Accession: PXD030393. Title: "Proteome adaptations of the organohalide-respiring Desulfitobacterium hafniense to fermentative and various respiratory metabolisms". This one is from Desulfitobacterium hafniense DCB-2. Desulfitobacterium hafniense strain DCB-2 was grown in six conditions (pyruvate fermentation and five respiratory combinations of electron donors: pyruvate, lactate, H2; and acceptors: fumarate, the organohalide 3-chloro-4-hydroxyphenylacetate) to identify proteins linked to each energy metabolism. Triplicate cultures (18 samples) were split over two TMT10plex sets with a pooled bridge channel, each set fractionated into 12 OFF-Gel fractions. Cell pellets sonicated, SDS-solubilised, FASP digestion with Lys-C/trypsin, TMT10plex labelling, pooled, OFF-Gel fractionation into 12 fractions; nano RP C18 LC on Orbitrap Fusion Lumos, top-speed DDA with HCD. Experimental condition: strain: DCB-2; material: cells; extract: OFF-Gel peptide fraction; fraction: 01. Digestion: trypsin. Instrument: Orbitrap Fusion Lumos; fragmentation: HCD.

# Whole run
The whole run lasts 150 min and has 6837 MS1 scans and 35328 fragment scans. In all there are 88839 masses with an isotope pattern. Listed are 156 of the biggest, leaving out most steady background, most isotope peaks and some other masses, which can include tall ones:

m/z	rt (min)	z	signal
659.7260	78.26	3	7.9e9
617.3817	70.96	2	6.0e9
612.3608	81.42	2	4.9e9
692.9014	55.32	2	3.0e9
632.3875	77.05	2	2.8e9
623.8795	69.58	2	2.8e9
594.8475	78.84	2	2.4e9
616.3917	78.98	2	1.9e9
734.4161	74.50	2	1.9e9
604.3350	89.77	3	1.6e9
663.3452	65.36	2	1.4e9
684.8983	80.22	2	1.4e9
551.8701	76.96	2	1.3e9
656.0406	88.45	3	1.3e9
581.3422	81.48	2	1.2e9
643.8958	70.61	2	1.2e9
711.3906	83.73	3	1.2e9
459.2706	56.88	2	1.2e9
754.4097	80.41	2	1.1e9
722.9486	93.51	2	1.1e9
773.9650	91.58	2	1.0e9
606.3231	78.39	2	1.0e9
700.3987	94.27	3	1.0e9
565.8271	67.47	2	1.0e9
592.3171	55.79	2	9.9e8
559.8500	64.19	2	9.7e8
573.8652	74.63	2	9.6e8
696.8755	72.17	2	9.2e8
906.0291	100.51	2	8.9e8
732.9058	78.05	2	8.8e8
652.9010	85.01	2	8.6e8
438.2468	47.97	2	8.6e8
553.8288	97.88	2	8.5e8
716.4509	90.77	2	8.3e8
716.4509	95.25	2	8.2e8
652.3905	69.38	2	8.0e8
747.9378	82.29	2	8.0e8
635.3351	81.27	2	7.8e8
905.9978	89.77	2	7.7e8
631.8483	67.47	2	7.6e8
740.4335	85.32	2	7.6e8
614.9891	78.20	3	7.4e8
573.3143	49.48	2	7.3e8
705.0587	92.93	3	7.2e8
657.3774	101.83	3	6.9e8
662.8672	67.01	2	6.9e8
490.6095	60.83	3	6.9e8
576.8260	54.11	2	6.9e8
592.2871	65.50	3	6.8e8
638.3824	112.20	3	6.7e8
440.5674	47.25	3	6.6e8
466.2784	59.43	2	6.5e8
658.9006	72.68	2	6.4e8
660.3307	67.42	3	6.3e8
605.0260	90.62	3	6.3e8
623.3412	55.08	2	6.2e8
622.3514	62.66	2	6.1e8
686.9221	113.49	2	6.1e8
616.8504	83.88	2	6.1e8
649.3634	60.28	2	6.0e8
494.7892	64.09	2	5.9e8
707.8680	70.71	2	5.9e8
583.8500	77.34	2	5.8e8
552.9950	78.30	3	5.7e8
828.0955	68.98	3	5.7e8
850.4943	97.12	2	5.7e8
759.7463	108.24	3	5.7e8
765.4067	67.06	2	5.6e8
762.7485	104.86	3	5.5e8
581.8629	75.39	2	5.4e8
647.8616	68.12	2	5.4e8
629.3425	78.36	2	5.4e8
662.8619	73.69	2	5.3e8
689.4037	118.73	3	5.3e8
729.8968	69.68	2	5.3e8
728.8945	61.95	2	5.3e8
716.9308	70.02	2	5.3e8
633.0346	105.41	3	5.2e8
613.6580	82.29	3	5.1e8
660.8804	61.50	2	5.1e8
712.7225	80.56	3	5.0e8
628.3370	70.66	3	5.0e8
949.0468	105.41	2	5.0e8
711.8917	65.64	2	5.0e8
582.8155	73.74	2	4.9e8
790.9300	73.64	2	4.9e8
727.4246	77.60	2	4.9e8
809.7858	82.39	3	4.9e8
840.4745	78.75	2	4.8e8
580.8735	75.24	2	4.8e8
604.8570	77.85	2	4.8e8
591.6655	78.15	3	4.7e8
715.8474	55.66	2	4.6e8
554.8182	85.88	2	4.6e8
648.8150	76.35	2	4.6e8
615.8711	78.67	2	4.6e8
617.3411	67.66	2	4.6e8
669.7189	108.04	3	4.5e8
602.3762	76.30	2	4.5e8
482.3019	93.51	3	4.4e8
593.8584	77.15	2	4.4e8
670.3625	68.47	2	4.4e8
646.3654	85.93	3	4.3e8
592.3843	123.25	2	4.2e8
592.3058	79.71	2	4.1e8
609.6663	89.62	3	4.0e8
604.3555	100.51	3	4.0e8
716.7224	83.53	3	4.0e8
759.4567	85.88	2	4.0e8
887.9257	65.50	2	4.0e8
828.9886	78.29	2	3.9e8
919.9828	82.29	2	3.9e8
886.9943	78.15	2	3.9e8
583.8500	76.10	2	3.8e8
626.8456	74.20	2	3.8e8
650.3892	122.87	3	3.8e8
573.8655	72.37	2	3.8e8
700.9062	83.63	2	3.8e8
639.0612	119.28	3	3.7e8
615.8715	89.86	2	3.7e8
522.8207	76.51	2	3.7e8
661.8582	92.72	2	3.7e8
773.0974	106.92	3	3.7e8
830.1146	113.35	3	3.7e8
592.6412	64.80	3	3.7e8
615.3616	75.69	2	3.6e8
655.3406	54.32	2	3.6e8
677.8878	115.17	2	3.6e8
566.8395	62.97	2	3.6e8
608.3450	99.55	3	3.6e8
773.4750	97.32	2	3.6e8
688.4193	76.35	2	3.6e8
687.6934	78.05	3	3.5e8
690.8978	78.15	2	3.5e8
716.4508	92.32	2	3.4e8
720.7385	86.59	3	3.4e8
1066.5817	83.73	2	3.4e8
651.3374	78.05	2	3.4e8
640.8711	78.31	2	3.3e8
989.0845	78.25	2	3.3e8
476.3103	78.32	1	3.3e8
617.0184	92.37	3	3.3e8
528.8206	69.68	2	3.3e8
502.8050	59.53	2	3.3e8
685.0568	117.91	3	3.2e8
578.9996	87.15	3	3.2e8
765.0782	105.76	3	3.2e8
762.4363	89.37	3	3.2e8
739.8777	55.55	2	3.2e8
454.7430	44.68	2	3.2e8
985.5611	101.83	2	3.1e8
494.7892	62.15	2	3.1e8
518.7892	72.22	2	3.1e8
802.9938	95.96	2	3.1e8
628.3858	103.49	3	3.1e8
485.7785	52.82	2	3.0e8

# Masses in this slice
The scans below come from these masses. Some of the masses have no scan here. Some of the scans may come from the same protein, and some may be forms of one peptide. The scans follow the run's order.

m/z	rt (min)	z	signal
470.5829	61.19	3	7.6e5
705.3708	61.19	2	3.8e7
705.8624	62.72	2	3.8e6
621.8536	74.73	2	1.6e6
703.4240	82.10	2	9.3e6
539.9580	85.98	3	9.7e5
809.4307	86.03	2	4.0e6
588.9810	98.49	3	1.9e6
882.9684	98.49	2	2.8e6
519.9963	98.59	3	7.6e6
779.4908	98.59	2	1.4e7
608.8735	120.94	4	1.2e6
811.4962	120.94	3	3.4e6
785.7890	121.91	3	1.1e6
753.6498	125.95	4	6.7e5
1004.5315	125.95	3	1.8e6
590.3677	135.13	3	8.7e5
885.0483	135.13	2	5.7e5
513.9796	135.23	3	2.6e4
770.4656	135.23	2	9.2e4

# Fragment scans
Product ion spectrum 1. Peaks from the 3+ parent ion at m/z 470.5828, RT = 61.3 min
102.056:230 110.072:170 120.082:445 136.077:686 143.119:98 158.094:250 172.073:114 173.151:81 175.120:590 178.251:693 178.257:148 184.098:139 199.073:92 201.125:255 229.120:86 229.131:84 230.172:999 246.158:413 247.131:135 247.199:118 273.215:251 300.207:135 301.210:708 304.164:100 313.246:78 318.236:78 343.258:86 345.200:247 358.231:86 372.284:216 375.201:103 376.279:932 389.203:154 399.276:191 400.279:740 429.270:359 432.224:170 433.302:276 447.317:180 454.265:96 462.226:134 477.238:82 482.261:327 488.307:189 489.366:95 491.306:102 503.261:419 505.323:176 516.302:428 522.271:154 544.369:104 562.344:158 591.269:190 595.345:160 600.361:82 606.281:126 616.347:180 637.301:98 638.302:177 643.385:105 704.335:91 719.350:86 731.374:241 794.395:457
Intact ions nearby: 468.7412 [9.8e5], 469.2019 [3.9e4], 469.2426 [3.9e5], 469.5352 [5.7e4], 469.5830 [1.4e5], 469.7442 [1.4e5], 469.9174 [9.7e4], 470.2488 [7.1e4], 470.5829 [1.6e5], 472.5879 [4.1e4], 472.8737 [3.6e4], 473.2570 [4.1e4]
Proposed peptide: (+229.16)-AQSYDIAQER
Assignment confidence: almost certain
Marked peaks: 175.120 y1 +R; 304.164 y2 +E; 432.224 y3 +Q; 503.261 y4 +A; 616.347 y5 +I; 731.374 y6 +D; 301.210 b1 +(+229.16)-A; 429.270 b2 +Q; 516.302 b3 +S; 794.395 b5 +YD; 158.094 y1-NH3; 273.215 a1; 488.307 a3; 102.056 imm. E; 136.077 imm. Y; 230.172 whole tag

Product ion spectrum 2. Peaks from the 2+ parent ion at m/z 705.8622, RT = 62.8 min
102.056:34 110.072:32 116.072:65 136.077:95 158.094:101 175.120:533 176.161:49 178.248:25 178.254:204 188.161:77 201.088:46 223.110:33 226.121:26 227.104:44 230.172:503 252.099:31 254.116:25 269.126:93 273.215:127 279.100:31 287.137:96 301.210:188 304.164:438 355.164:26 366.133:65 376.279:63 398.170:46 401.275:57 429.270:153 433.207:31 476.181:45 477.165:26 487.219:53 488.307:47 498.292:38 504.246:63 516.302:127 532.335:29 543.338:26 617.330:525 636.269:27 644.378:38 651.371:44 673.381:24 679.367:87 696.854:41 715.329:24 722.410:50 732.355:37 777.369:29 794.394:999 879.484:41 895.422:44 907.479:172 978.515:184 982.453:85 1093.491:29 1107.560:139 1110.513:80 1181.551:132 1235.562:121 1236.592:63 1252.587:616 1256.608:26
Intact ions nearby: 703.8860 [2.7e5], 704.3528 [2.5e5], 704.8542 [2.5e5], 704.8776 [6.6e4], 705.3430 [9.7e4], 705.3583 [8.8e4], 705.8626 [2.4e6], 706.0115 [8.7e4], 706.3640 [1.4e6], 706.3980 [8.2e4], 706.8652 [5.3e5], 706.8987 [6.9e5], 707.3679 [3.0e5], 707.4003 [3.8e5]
Compared with scan 1, this peptide measures about 0.98 Da heavier. Recurring here: that scan's b1, b2, b3, b5, y1 and y2. Moved by the same mass: that scan's y3 to 433.207, y4 to 504.246, y5 to 617.330, y6 to 732.355.
Proposed peptide: (+229.16)-AQSYDIAQ(+0.98)ER
Assignment confidence: almost certain
Marked peaks: 175.120 y1 +R; 304.164 y2 +E; 433.207 y3 +Q(+0.98); 504.246 y4 +A; 617.330 y5 +I; 732.355 y6 +D; 895.422 y7 +Y; 982.453 y8 +S; 1110.513 y9 +Q; 301.210 b1 +(+229.16)-A; 429.270 b2 +Q; 516.302 b3 +S; 679.367 b4 +Y; 794.394 b5 +D; 907.479 b6 +I; 978.515 b7 +A; 1107.560 b8 +Q(+0.98); 158.094 y1-NH3; 287.137 y2-NH3; 487.219 y4-NH3; 715.329 y6-NH3; 1093.491 y9-NH3; 498.292 b3-H2O; 777.369 b5-NH3; 273.215 a1; 401.275 a2; 488.307 a3; 651.371 a4; 879.484 a6; 696.854 parent-H2O^2+; 201.088 int(AQ(+0.98)); 279.100 int(YD); 366.133 int(SYD); 102.056 imm. E; 136.077 imm. Y; 230.172 whole tag

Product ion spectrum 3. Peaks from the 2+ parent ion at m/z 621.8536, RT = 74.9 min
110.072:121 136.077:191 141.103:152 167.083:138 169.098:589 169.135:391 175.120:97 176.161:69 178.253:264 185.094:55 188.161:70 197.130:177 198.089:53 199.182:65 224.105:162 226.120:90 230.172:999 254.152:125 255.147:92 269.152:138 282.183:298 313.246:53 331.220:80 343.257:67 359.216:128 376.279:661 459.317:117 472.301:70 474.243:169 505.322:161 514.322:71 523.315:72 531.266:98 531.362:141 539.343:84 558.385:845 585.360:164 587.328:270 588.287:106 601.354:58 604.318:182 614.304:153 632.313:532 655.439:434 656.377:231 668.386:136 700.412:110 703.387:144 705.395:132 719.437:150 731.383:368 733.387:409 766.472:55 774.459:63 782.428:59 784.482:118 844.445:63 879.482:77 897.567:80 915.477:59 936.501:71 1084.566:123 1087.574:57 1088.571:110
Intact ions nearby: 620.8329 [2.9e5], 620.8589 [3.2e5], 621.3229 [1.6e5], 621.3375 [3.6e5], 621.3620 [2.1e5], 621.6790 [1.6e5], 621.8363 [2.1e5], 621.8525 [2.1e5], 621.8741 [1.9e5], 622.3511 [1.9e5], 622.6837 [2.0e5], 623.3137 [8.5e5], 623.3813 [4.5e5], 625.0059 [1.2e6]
Proposed peptide: (+229.16)-LEDLPSSPR
Assignment confidence: highly likely
Marked peaks: 175.120 y1 +R; 656.377 y6; 343.257 b1 +(+229.16)-L; 472.301 b2 +E; 587.328 b3 +D; 700.412 b4 +L; 255.147 y2-NH3; 230.172 whole tag

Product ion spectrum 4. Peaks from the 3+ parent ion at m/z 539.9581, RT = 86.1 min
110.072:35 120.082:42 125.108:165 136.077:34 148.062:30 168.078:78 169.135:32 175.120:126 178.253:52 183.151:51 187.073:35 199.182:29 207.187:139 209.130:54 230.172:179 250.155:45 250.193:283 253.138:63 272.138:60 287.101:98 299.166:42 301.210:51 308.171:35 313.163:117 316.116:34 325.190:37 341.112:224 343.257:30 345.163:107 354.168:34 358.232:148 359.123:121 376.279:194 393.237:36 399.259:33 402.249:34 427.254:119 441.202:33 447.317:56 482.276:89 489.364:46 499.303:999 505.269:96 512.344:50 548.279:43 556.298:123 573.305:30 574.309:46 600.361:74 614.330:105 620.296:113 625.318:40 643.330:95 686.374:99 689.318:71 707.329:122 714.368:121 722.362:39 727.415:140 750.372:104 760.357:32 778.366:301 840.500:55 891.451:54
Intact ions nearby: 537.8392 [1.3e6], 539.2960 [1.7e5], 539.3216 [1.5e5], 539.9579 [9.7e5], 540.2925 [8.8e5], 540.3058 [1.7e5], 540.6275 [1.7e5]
Proposed peptide: (+229.16)-AGM(+15.99)DSAILDPLNR
Assignment confidence: almost certain
Marked peaks: 175.120 y1 +R; 402.249 y3 +LN; 499.303 y4 +P; 250.155 y4^2+; 614.330 y5 +D; 727.415 y6 +L; 840.500 y7 +I; 301.210 b1 +(+229.16)-A; 358.232 b2 +G; 505.269 b3 +M(+15.99); 620.296 b4 +D; 707.329 b5 +S; 778.366 b6 +A; 891.451 b7 +I; 272.138 y2-NH3; 482.276 y4-NH3; 556.298 b4-CH4SO; 643.330 b5-CH4SO; 689.318 b5-H2O; 714.368 b6-CH4SO; 760.357 b6-H2O; 750.372 a6; 325.190 int(PLN); 230.172 whole tag

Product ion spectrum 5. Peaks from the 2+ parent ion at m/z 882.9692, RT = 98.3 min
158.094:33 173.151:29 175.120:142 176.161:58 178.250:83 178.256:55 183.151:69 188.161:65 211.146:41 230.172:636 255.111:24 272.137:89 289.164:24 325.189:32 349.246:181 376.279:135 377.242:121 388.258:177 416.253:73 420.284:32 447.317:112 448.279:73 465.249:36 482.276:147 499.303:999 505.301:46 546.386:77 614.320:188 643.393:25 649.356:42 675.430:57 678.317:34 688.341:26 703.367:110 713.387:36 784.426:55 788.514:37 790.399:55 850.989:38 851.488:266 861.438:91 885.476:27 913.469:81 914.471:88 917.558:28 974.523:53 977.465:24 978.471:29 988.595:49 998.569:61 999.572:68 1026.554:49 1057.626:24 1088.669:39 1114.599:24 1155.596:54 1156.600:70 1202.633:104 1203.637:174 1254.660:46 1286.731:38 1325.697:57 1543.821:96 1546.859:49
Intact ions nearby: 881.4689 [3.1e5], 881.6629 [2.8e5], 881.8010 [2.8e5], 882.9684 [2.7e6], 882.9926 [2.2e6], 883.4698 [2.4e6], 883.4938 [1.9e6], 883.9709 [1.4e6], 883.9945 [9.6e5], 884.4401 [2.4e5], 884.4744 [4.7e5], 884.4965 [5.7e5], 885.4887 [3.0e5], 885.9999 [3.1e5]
Compared with scan 4, this peptide measures about 147.07 Da heavier. Shared peaks include scan 4's y1 and y4. Moved by the same mass: scan 4's b1 to 448.279 (b2 here), b2 to 505.301 (b3 here).
Proposed peptide: (+229.16)-FAGM(+15.99)DSAILDPLNR
Assignment confidence: almost certain
Marked peaks: 175.120 y1 +R; 289.164 y2 +N; 499.303 y4 +PL; 998.569 y9; 377.242 b1 +(+229.16)-F; 448.279 b2 +A; 505.301 b3 +G; 158.094 y1-NH3; 272.137 y2-NH3; 482.276 y4-NH3; 703.367 b5-CH4SO; 790.399 b6-CH4SO; 861.438 b7-CH4SO; 974.523 b8-CH4SO; 1202.633 b10-CH4SO; 349.246 a1; 420.284 a2; 325.189 int(PLN); 230.172 whole tag; 999.572 y9 iso1

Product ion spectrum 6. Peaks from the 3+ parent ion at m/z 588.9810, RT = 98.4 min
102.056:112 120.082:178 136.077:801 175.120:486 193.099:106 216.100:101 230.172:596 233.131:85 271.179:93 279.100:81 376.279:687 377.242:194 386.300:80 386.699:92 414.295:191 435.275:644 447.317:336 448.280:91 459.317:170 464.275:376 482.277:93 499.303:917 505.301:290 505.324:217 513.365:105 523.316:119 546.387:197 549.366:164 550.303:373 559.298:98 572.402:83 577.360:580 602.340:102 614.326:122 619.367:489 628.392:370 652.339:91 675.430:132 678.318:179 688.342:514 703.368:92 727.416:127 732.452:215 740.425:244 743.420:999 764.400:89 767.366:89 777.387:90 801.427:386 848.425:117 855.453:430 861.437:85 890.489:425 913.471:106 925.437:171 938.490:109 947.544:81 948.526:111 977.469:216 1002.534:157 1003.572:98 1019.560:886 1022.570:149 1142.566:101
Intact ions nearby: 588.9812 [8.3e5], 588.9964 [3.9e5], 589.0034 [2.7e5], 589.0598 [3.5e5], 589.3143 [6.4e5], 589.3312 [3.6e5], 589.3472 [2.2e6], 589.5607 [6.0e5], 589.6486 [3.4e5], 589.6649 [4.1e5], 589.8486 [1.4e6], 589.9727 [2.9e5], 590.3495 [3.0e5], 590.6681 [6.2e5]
The same neutral mass as scan 5, in a different charge state and at about the same time. The peaks in common include that scan's b1, b2, b3, y1 and y4.
Proposed peptide: (+229.16)-FAGM(+15.99)DSAILDPLNR
Assignment confidence: almost certain
Marked peaks: 175.120 y1 +R; 499.303 y4 +PLN; 614.326 y5 +D; 727.416 y6 +L; 377.242 b1 +(+229.16)-F; 448.280 b2 +A; 505.301 b3 +G; 652.339 b4 +M(+15.99); 767.366 b5 +D; 925.437 b7 +SA; 482.277 y4-NH3; 703.368 b5-CH4SO; 861.437 b7-CH4SO; 120.082 imm. F; 230.172 whole tag

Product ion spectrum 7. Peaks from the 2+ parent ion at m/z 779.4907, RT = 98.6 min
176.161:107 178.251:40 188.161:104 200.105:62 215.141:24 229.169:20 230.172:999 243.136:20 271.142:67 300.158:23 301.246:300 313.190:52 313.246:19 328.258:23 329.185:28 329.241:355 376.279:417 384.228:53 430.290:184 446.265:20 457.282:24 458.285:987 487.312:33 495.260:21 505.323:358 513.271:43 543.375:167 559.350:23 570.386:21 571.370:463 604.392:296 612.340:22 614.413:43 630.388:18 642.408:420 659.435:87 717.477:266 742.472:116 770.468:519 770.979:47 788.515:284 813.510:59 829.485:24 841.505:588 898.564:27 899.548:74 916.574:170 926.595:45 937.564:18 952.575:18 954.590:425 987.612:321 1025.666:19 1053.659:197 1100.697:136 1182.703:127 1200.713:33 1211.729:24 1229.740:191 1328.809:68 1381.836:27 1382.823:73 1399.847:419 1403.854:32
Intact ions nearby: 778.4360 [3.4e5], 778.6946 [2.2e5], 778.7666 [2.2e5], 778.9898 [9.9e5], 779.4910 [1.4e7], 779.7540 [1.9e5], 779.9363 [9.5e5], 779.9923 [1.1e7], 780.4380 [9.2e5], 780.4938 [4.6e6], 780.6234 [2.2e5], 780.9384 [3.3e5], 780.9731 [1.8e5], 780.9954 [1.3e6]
Proposed peptide: (+229.16)-VEIAQALVEK(+229.16)
Assignment confidence: almost certain
Marked peaks: 376.279 y1 +K(+229.16); 505.323 y2 +E; 604.392 y3 +V; 717.477 y4 +L; 788.515 y5 +A; 916.574 y6 +Q; 987.612 y7 +A; 1100.697 y8 +I; 1229.740 y9 +E; 329.241 b1 +(+229.16)-V; 458.285 b2 +E; 571.370 b3 +I; 642.408 b4 +A; 770.468 b5 +Q; 841.505 b6 +A; 954.590 b7 +L; 1053.659 b8 +V; 1182.703 b9 +E; 487.312 y2-H2O; 898.564 y6-H2O; 899.548 y6-NH3; 1211.729 y9-H2O; 937.564 b7-NH3; 301.246 a1; 430.290 a2; 543.375 a3; 614.413 a4; 742.472 a5; 813.510 a6; 926.595 a7; 1025.666 a8; 770.979 parent-NH3^2+; 200.105 int(AQ); 215.141 int(EI-CO); 243.136 int(EI); 271.142 int(AQA); 313.190 int(IAQ); 384.228 int(IAQA); 230.172 whole tag

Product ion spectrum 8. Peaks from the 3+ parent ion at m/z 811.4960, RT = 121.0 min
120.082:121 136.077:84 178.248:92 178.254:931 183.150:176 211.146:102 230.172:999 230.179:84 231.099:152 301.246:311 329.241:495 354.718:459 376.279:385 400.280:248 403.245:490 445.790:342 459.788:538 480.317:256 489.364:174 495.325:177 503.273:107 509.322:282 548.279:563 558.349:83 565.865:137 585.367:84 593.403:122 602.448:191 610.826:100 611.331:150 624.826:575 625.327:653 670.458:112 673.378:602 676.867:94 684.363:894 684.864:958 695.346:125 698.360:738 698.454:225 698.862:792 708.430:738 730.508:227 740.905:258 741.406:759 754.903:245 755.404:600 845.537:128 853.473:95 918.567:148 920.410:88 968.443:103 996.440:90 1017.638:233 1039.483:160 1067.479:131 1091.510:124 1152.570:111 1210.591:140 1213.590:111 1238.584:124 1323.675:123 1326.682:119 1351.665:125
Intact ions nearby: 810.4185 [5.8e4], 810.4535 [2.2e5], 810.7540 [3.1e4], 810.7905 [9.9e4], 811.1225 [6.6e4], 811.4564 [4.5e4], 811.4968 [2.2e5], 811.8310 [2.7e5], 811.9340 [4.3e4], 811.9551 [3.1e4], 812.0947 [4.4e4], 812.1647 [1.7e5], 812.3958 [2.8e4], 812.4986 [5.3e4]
Proposed peptide: (+229.16)-IHIDPLVIALSADN(+0.98)GALLK(+229.16)
Assignment confidence: almost certain
Marked peaks: 376.279 y1 +K(+229.16); 489.364 y2 +L; 602.448 y3 +L; 730.508 y5 +GA; 845.537 y6 +N(+0.98); 480.317 b2 +(+229.16)-IH; 593.403 b3 +I; 708.430 b4 +D; 354.718 b4^2+; 403.245 b5^2+ +P; 918.567 b6 +L; 459.788 b6^2+; 1017.638 b7 +V; 509.322 b7^2+; 565.865 b8^2+ +I; 230.172 whole tag

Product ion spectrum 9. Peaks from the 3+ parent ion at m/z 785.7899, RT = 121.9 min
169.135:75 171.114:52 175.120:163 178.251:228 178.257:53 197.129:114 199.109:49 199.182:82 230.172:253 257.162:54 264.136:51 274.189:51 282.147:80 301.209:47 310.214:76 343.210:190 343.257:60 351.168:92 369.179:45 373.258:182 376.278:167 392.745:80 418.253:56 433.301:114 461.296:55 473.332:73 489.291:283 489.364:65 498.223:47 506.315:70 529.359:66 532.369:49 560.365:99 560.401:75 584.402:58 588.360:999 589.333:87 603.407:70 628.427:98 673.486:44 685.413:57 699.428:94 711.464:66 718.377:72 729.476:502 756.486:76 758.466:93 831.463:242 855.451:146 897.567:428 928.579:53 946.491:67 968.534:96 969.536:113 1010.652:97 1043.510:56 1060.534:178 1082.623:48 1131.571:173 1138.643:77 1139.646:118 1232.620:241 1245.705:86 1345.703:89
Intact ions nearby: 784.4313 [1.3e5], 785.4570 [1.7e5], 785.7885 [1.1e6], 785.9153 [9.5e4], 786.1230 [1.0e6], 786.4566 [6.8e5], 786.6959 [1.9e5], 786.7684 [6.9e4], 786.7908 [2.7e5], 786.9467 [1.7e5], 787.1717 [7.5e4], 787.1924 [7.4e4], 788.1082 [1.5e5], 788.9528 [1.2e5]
Proposed peptide: (+229.16)-TSAVPVIILTANDLETDVVR
Assignment confidence: almost certain
Marked peaks: 175.120 y1 +R; 274.189 y2 +V; 373.258 y3 +V; 589.333 y5 +TD; 718.377 y6 +E; 831.463 y7 +L; 946.491 y8 +D; 1060.534 y9 +N; 1131.571 y10 +A; 1232.620 y11 +T; 1345.703 y12 +L; 418.253 b2 +(+229.16)-TS; 489.291 b3 +A; 588.360 b4 +V; 685.413 b5 +P; 897.567 b7 +VI; 1010.652 b8 +I; 257.162 y2-NH3; 1043.510 y9-NH3; 461.296 a3; 560.365 a4; 169.135 int(VP-CO); 171.114 int(AV); 197.129 int(VP); 310.214 int(PVI); 230.172 whole tag

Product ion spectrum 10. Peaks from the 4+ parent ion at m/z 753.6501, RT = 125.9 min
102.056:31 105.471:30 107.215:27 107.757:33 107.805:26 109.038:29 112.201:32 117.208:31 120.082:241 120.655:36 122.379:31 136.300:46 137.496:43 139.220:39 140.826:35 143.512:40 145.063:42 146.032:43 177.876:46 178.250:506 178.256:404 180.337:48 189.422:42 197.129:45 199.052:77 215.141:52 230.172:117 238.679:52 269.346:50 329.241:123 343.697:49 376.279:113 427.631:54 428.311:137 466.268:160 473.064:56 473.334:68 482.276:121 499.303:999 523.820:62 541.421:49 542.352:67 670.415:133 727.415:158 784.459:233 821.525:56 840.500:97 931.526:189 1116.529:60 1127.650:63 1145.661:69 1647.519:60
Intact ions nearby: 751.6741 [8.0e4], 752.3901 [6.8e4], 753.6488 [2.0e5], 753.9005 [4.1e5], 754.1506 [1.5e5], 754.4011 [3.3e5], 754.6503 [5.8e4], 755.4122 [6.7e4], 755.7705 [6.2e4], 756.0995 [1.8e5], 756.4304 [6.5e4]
Relative to scan 4, this peptide measures about 1393.72 Da heavier. The peaks in common include that scan's y4, y6 and y7.
Proposed peptide: (+229.16)-VVNQNFLTLAM(+15.99)FAGM(+15.99)DSAILDPLNR
Assignment confidence: highly likely
Marked peaks: 499.303 y4; 727.415 y6 +LD; 840.500 y7 +I; 329.241 b1 +(+229.16)-V; 428.311 b2 +V; 542.352 b3 +N; 670.415 b4 +Q; 784.459 b5 +N; 931.526 b6 +F; 1145.661 b8 +LT; 482.276 y4-NH3; 1127.650 b8-H2O; 197.129 int(LT-H2O); 215.141 int(LT); 120.082 imm. F; 230.172 whole tag

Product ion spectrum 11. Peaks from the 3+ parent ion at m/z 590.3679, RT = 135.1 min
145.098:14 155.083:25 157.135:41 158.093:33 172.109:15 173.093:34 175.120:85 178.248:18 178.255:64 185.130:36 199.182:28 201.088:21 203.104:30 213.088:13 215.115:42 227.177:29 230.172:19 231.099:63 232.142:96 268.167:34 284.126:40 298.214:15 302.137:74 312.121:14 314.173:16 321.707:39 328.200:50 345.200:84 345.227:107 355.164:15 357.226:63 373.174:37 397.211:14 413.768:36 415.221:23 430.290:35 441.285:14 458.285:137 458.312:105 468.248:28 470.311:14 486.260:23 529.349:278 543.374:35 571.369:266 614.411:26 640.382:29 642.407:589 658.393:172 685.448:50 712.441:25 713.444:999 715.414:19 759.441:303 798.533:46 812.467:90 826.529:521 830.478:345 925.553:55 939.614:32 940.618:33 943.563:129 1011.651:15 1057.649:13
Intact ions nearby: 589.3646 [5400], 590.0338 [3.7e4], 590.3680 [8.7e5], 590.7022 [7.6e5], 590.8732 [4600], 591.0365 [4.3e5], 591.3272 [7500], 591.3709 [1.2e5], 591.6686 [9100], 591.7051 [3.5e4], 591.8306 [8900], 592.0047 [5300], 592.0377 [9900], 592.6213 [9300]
Proposed peptide: (+229.16)-DLLAALLATEALLGR
Assignment confidence: almost certain
Marked peaks: 175.120 y1 +R; 232.142 y2 +G; 345.227 y3 +L; 458.312 y4 +L; 529.349 y5 +A; 658.393 y6 +E; 759.441 y7 +T; 830.478 y8 +A; 943.563 y9 +L; 345.200 b1 +(+229.16)-D; 458.285 b2 +L; 571.369 b3 +L; 642.407 b4 +A; 713.444 b5 +A; 826.529 b6 +L; 939.614 b7 +L; 158.093 y1-NH3; 215.115 y2-NH3; 328.200 y3-NH3; 441.285 y4-NH3; 640.382 y6-H2O; 812.467 y8-H2O; 925.553 y9-H2O; 430.290 a2; 543.374 a3; 614.411 a4; 685.448 a5; 798.533 a6; 145.098 int(AT-CO); 155.083 int(AT-H2O); 157.135 int(LA-CO); 173.093 int(AT); 185.130 int(LA); 199.182 int(LL-CO); 201.088 int(EA); 203.104 int(TE-CO); 213.088 int(TE-H2O); 227.177 int(LL); 231.099 int(TE); 284.126 int(ATE-H2O); 298.214 int(LLA); 302.137 int(ATE); 314.173 int(EAL); 373.174 int(ATEA); 415.221 int(LATE); 230.172 whole tag; 940.618 b7 iso1

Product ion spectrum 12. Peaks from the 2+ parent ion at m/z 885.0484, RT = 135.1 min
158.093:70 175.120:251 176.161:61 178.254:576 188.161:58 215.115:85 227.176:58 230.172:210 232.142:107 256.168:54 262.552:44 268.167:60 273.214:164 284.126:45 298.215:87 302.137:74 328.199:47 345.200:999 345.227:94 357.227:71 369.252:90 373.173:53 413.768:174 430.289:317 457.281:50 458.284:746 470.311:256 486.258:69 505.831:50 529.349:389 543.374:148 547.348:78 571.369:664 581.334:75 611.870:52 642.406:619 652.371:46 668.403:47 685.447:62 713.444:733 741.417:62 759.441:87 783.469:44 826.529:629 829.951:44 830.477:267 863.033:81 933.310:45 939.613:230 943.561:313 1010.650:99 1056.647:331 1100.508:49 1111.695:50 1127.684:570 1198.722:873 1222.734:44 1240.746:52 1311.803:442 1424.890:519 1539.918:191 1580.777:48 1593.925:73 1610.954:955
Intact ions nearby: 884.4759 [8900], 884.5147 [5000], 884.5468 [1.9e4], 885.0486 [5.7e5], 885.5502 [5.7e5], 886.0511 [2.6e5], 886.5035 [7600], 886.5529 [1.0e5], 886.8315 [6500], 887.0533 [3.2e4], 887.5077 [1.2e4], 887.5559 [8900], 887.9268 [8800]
Same neutral mass as scan 11, at another charge and at about the same time. Shared peaks include scan 11's b7, y1, y2, y3, y5, y7, y8 and y9.
Proposed peptide: (+229.16)-DLLAALLATEALLGR
Assignment confidence: almost certain
Marked peaks: 175.120 y1 +R; 232.142 y2 +G; 345.227 y3 +L; 529.349 y5 +AL; 759.441 y7 +TE; 830.477 y8 +A; 943.561 y9 +L; 1056.647 y10 +L; 1127.684 y11 +A; 1198.722 y12 +A; 1311.803 y13 +L; 1424.890 y14 +L; 345.200 b1 +(+229.16)-D; 458.284 b2 +L; 571.369 b3 +L; 642.406 b4 +A; 713.444 b5 +A; 826.529 b6 +L; 939.613 b7 +L; 1010.650 b8 +A; 1111.695 b9 +T; 1240.746 b10 +E; 158.093 y1-NH3; 215.115 y2-NH3; 328.199 y3-NH3; 1222.734 b10-H2O; 430.289 a2; 543.374 a3; 685.447 a5; 227.176 int(LL); 256.168 int(LAA); 284.126 int(ATE-H2O); 298.215 int(LLA); 302.137 int(ATE); 369.252 int(LLAA); 373.173 int(ATEA); 230.172 whole tag

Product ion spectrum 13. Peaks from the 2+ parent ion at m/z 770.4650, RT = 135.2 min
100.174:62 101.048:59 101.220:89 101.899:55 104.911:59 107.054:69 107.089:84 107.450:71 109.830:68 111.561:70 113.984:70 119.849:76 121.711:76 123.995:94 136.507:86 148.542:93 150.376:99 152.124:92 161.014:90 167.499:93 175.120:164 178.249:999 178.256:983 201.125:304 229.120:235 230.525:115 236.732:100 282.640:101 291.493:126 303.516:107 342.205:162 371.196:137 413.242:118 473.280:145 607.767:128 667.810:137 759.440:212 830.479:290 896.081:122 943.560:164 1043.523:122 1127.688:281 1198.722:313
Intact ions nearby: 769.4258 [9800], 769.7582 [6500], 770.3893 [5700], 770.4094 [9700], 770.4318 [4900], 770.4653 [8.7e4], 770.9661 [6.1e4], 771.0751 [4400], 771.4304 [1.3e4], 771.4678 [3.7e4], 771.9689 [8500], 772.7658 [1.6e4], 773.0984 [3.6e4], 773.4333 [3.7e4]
Relative to scan 11, this peptide measures about 229.17 Da lighter. Shared peaks include scan 11's y1, y7, y8 and y9. Moved by the same mass: that scan's b2 to 229.120, b3 to 342.205, b4 to 413.242.
Proposed peptide: DLLAALLATEALLGR
Assignment confidence: almost certain
Marked peaks: 175.120 y1 +R; 759.440 y7; 830.479 y8 +A; 943.560 y9 +L; 1127.688 y11 +AL; 1198.722 y12 +A; 229.120 b2 +DL; 342.205 b3 +L; 413.242 b4 +A; 201.125 a2

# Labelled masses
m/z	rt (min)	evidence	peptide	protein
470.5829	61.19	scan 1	(+229.16)-AQSYDIAQER	Dihydropteroate synthase DHPS (B8FW00)
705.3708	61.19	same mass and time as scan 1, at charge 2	(+229.16)-AQSYDIAQER	Dihydropteroate synthase DHPS (B8FW00)
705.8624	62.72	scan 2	(+229.16)-AQSYDIAQ(+0.98)ER	Dihydropteroate synthase DHPS (B8FW00)
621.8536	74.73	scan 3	(+229.16)-LEDLPSSPR	Stage 0 sporulation protein A homolog (B8FS42)
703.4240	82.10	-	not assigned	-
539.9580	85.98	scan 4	(+229.16)-AGM(+15.99)DSAILDPLNR	Dihydropteroate synthase DHPS (B8FW00)
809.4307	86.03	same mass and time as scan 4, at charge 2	(+229.16)-AGM(+15.99)DSAILDPLNR	Dihydropteroate synthase DHPS (B8FW00)
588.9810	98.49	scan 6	(+229.16)-FAGM(+15.99)DSAILDPLNR	Dihydropteroate synthase DHPS (B8FW00)
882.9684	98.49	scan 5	(+229.16)-FAGM(+15.99)DSAILDPLNR	Dihydropteroate synthase DHPS (B8FW00)
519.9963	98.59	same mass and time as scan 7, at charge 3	(+229.16)-VEIAQALVEK(+229.16)	Dihydropteroate synthase DHPS (B8FW00)
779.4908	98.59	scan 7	(+229.16)-VEIAQALVEK(+229.16)	Dihydropteroate synthase DHPS (B8FW00)
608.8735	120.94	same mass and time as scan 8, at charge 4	(+229.16)-IHIDPLVIALSADN(+0.98)GALLK(+229.16)	Dihydropteroate synthase DHPS (B8FW00)
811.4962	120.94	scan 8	(+229.16)-IHIDPLVIALSADN(+0.98)GALLK(+229.16)	Dihydropteroate synthase DHPS (B8FW00)
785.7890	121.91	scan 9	(+229.16)-TSAVPVIILTANDLETDVVR	Stage 0 sporulation protein A homolog (B8FS42)
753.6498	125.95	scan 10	(+229.16)-VVNQNFLTLAM(+15.99)FAGM(+15.99)DSAILDPLNR	Dihydropteroate synthase DHPS (B8FW00)
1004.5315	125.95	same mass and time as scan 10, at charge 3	(+229.16)-VVNQNFLTLAM(+15.99)FAGM(+15.99)DSAILDPLNR	Dihydropteroate synthase DHPS (B8FW00)
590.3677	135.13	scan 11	(+229.16)-DLLAALLATEALLGR	Dihydropteroate synthase DHPS (B8FW00)
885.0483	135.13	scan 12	(+229.16)-DLLAALLATEALLGR	Dihydropteroate synthase DHPS (B8FW00)
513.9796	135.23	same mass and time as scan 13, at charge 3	DLLAALLATEALLGR	Dihydropteroate synthase DHPS (B8FW00)
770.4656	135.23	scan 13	DLLAALLATEALLGR	Dihydropteroate synthase DHPS (B8FW00)

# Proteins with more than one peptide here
- Scans 1, 2, 4, 5, 6, 7, 8, 10, 11, 12 and 13: 7 peptides of Dihydropteroate synthase DHPS (Dhaf_0722, B8FW00). These scans cover residues 137-175 and 208-247 of its 269 residues.
- Scans 3 and 9: 2 peptides of Stage 0 sporulation protein A homolog (Dhaf_2146, B8FS42). These scans cover residues 73-92 and 205-213 of its 228 residues.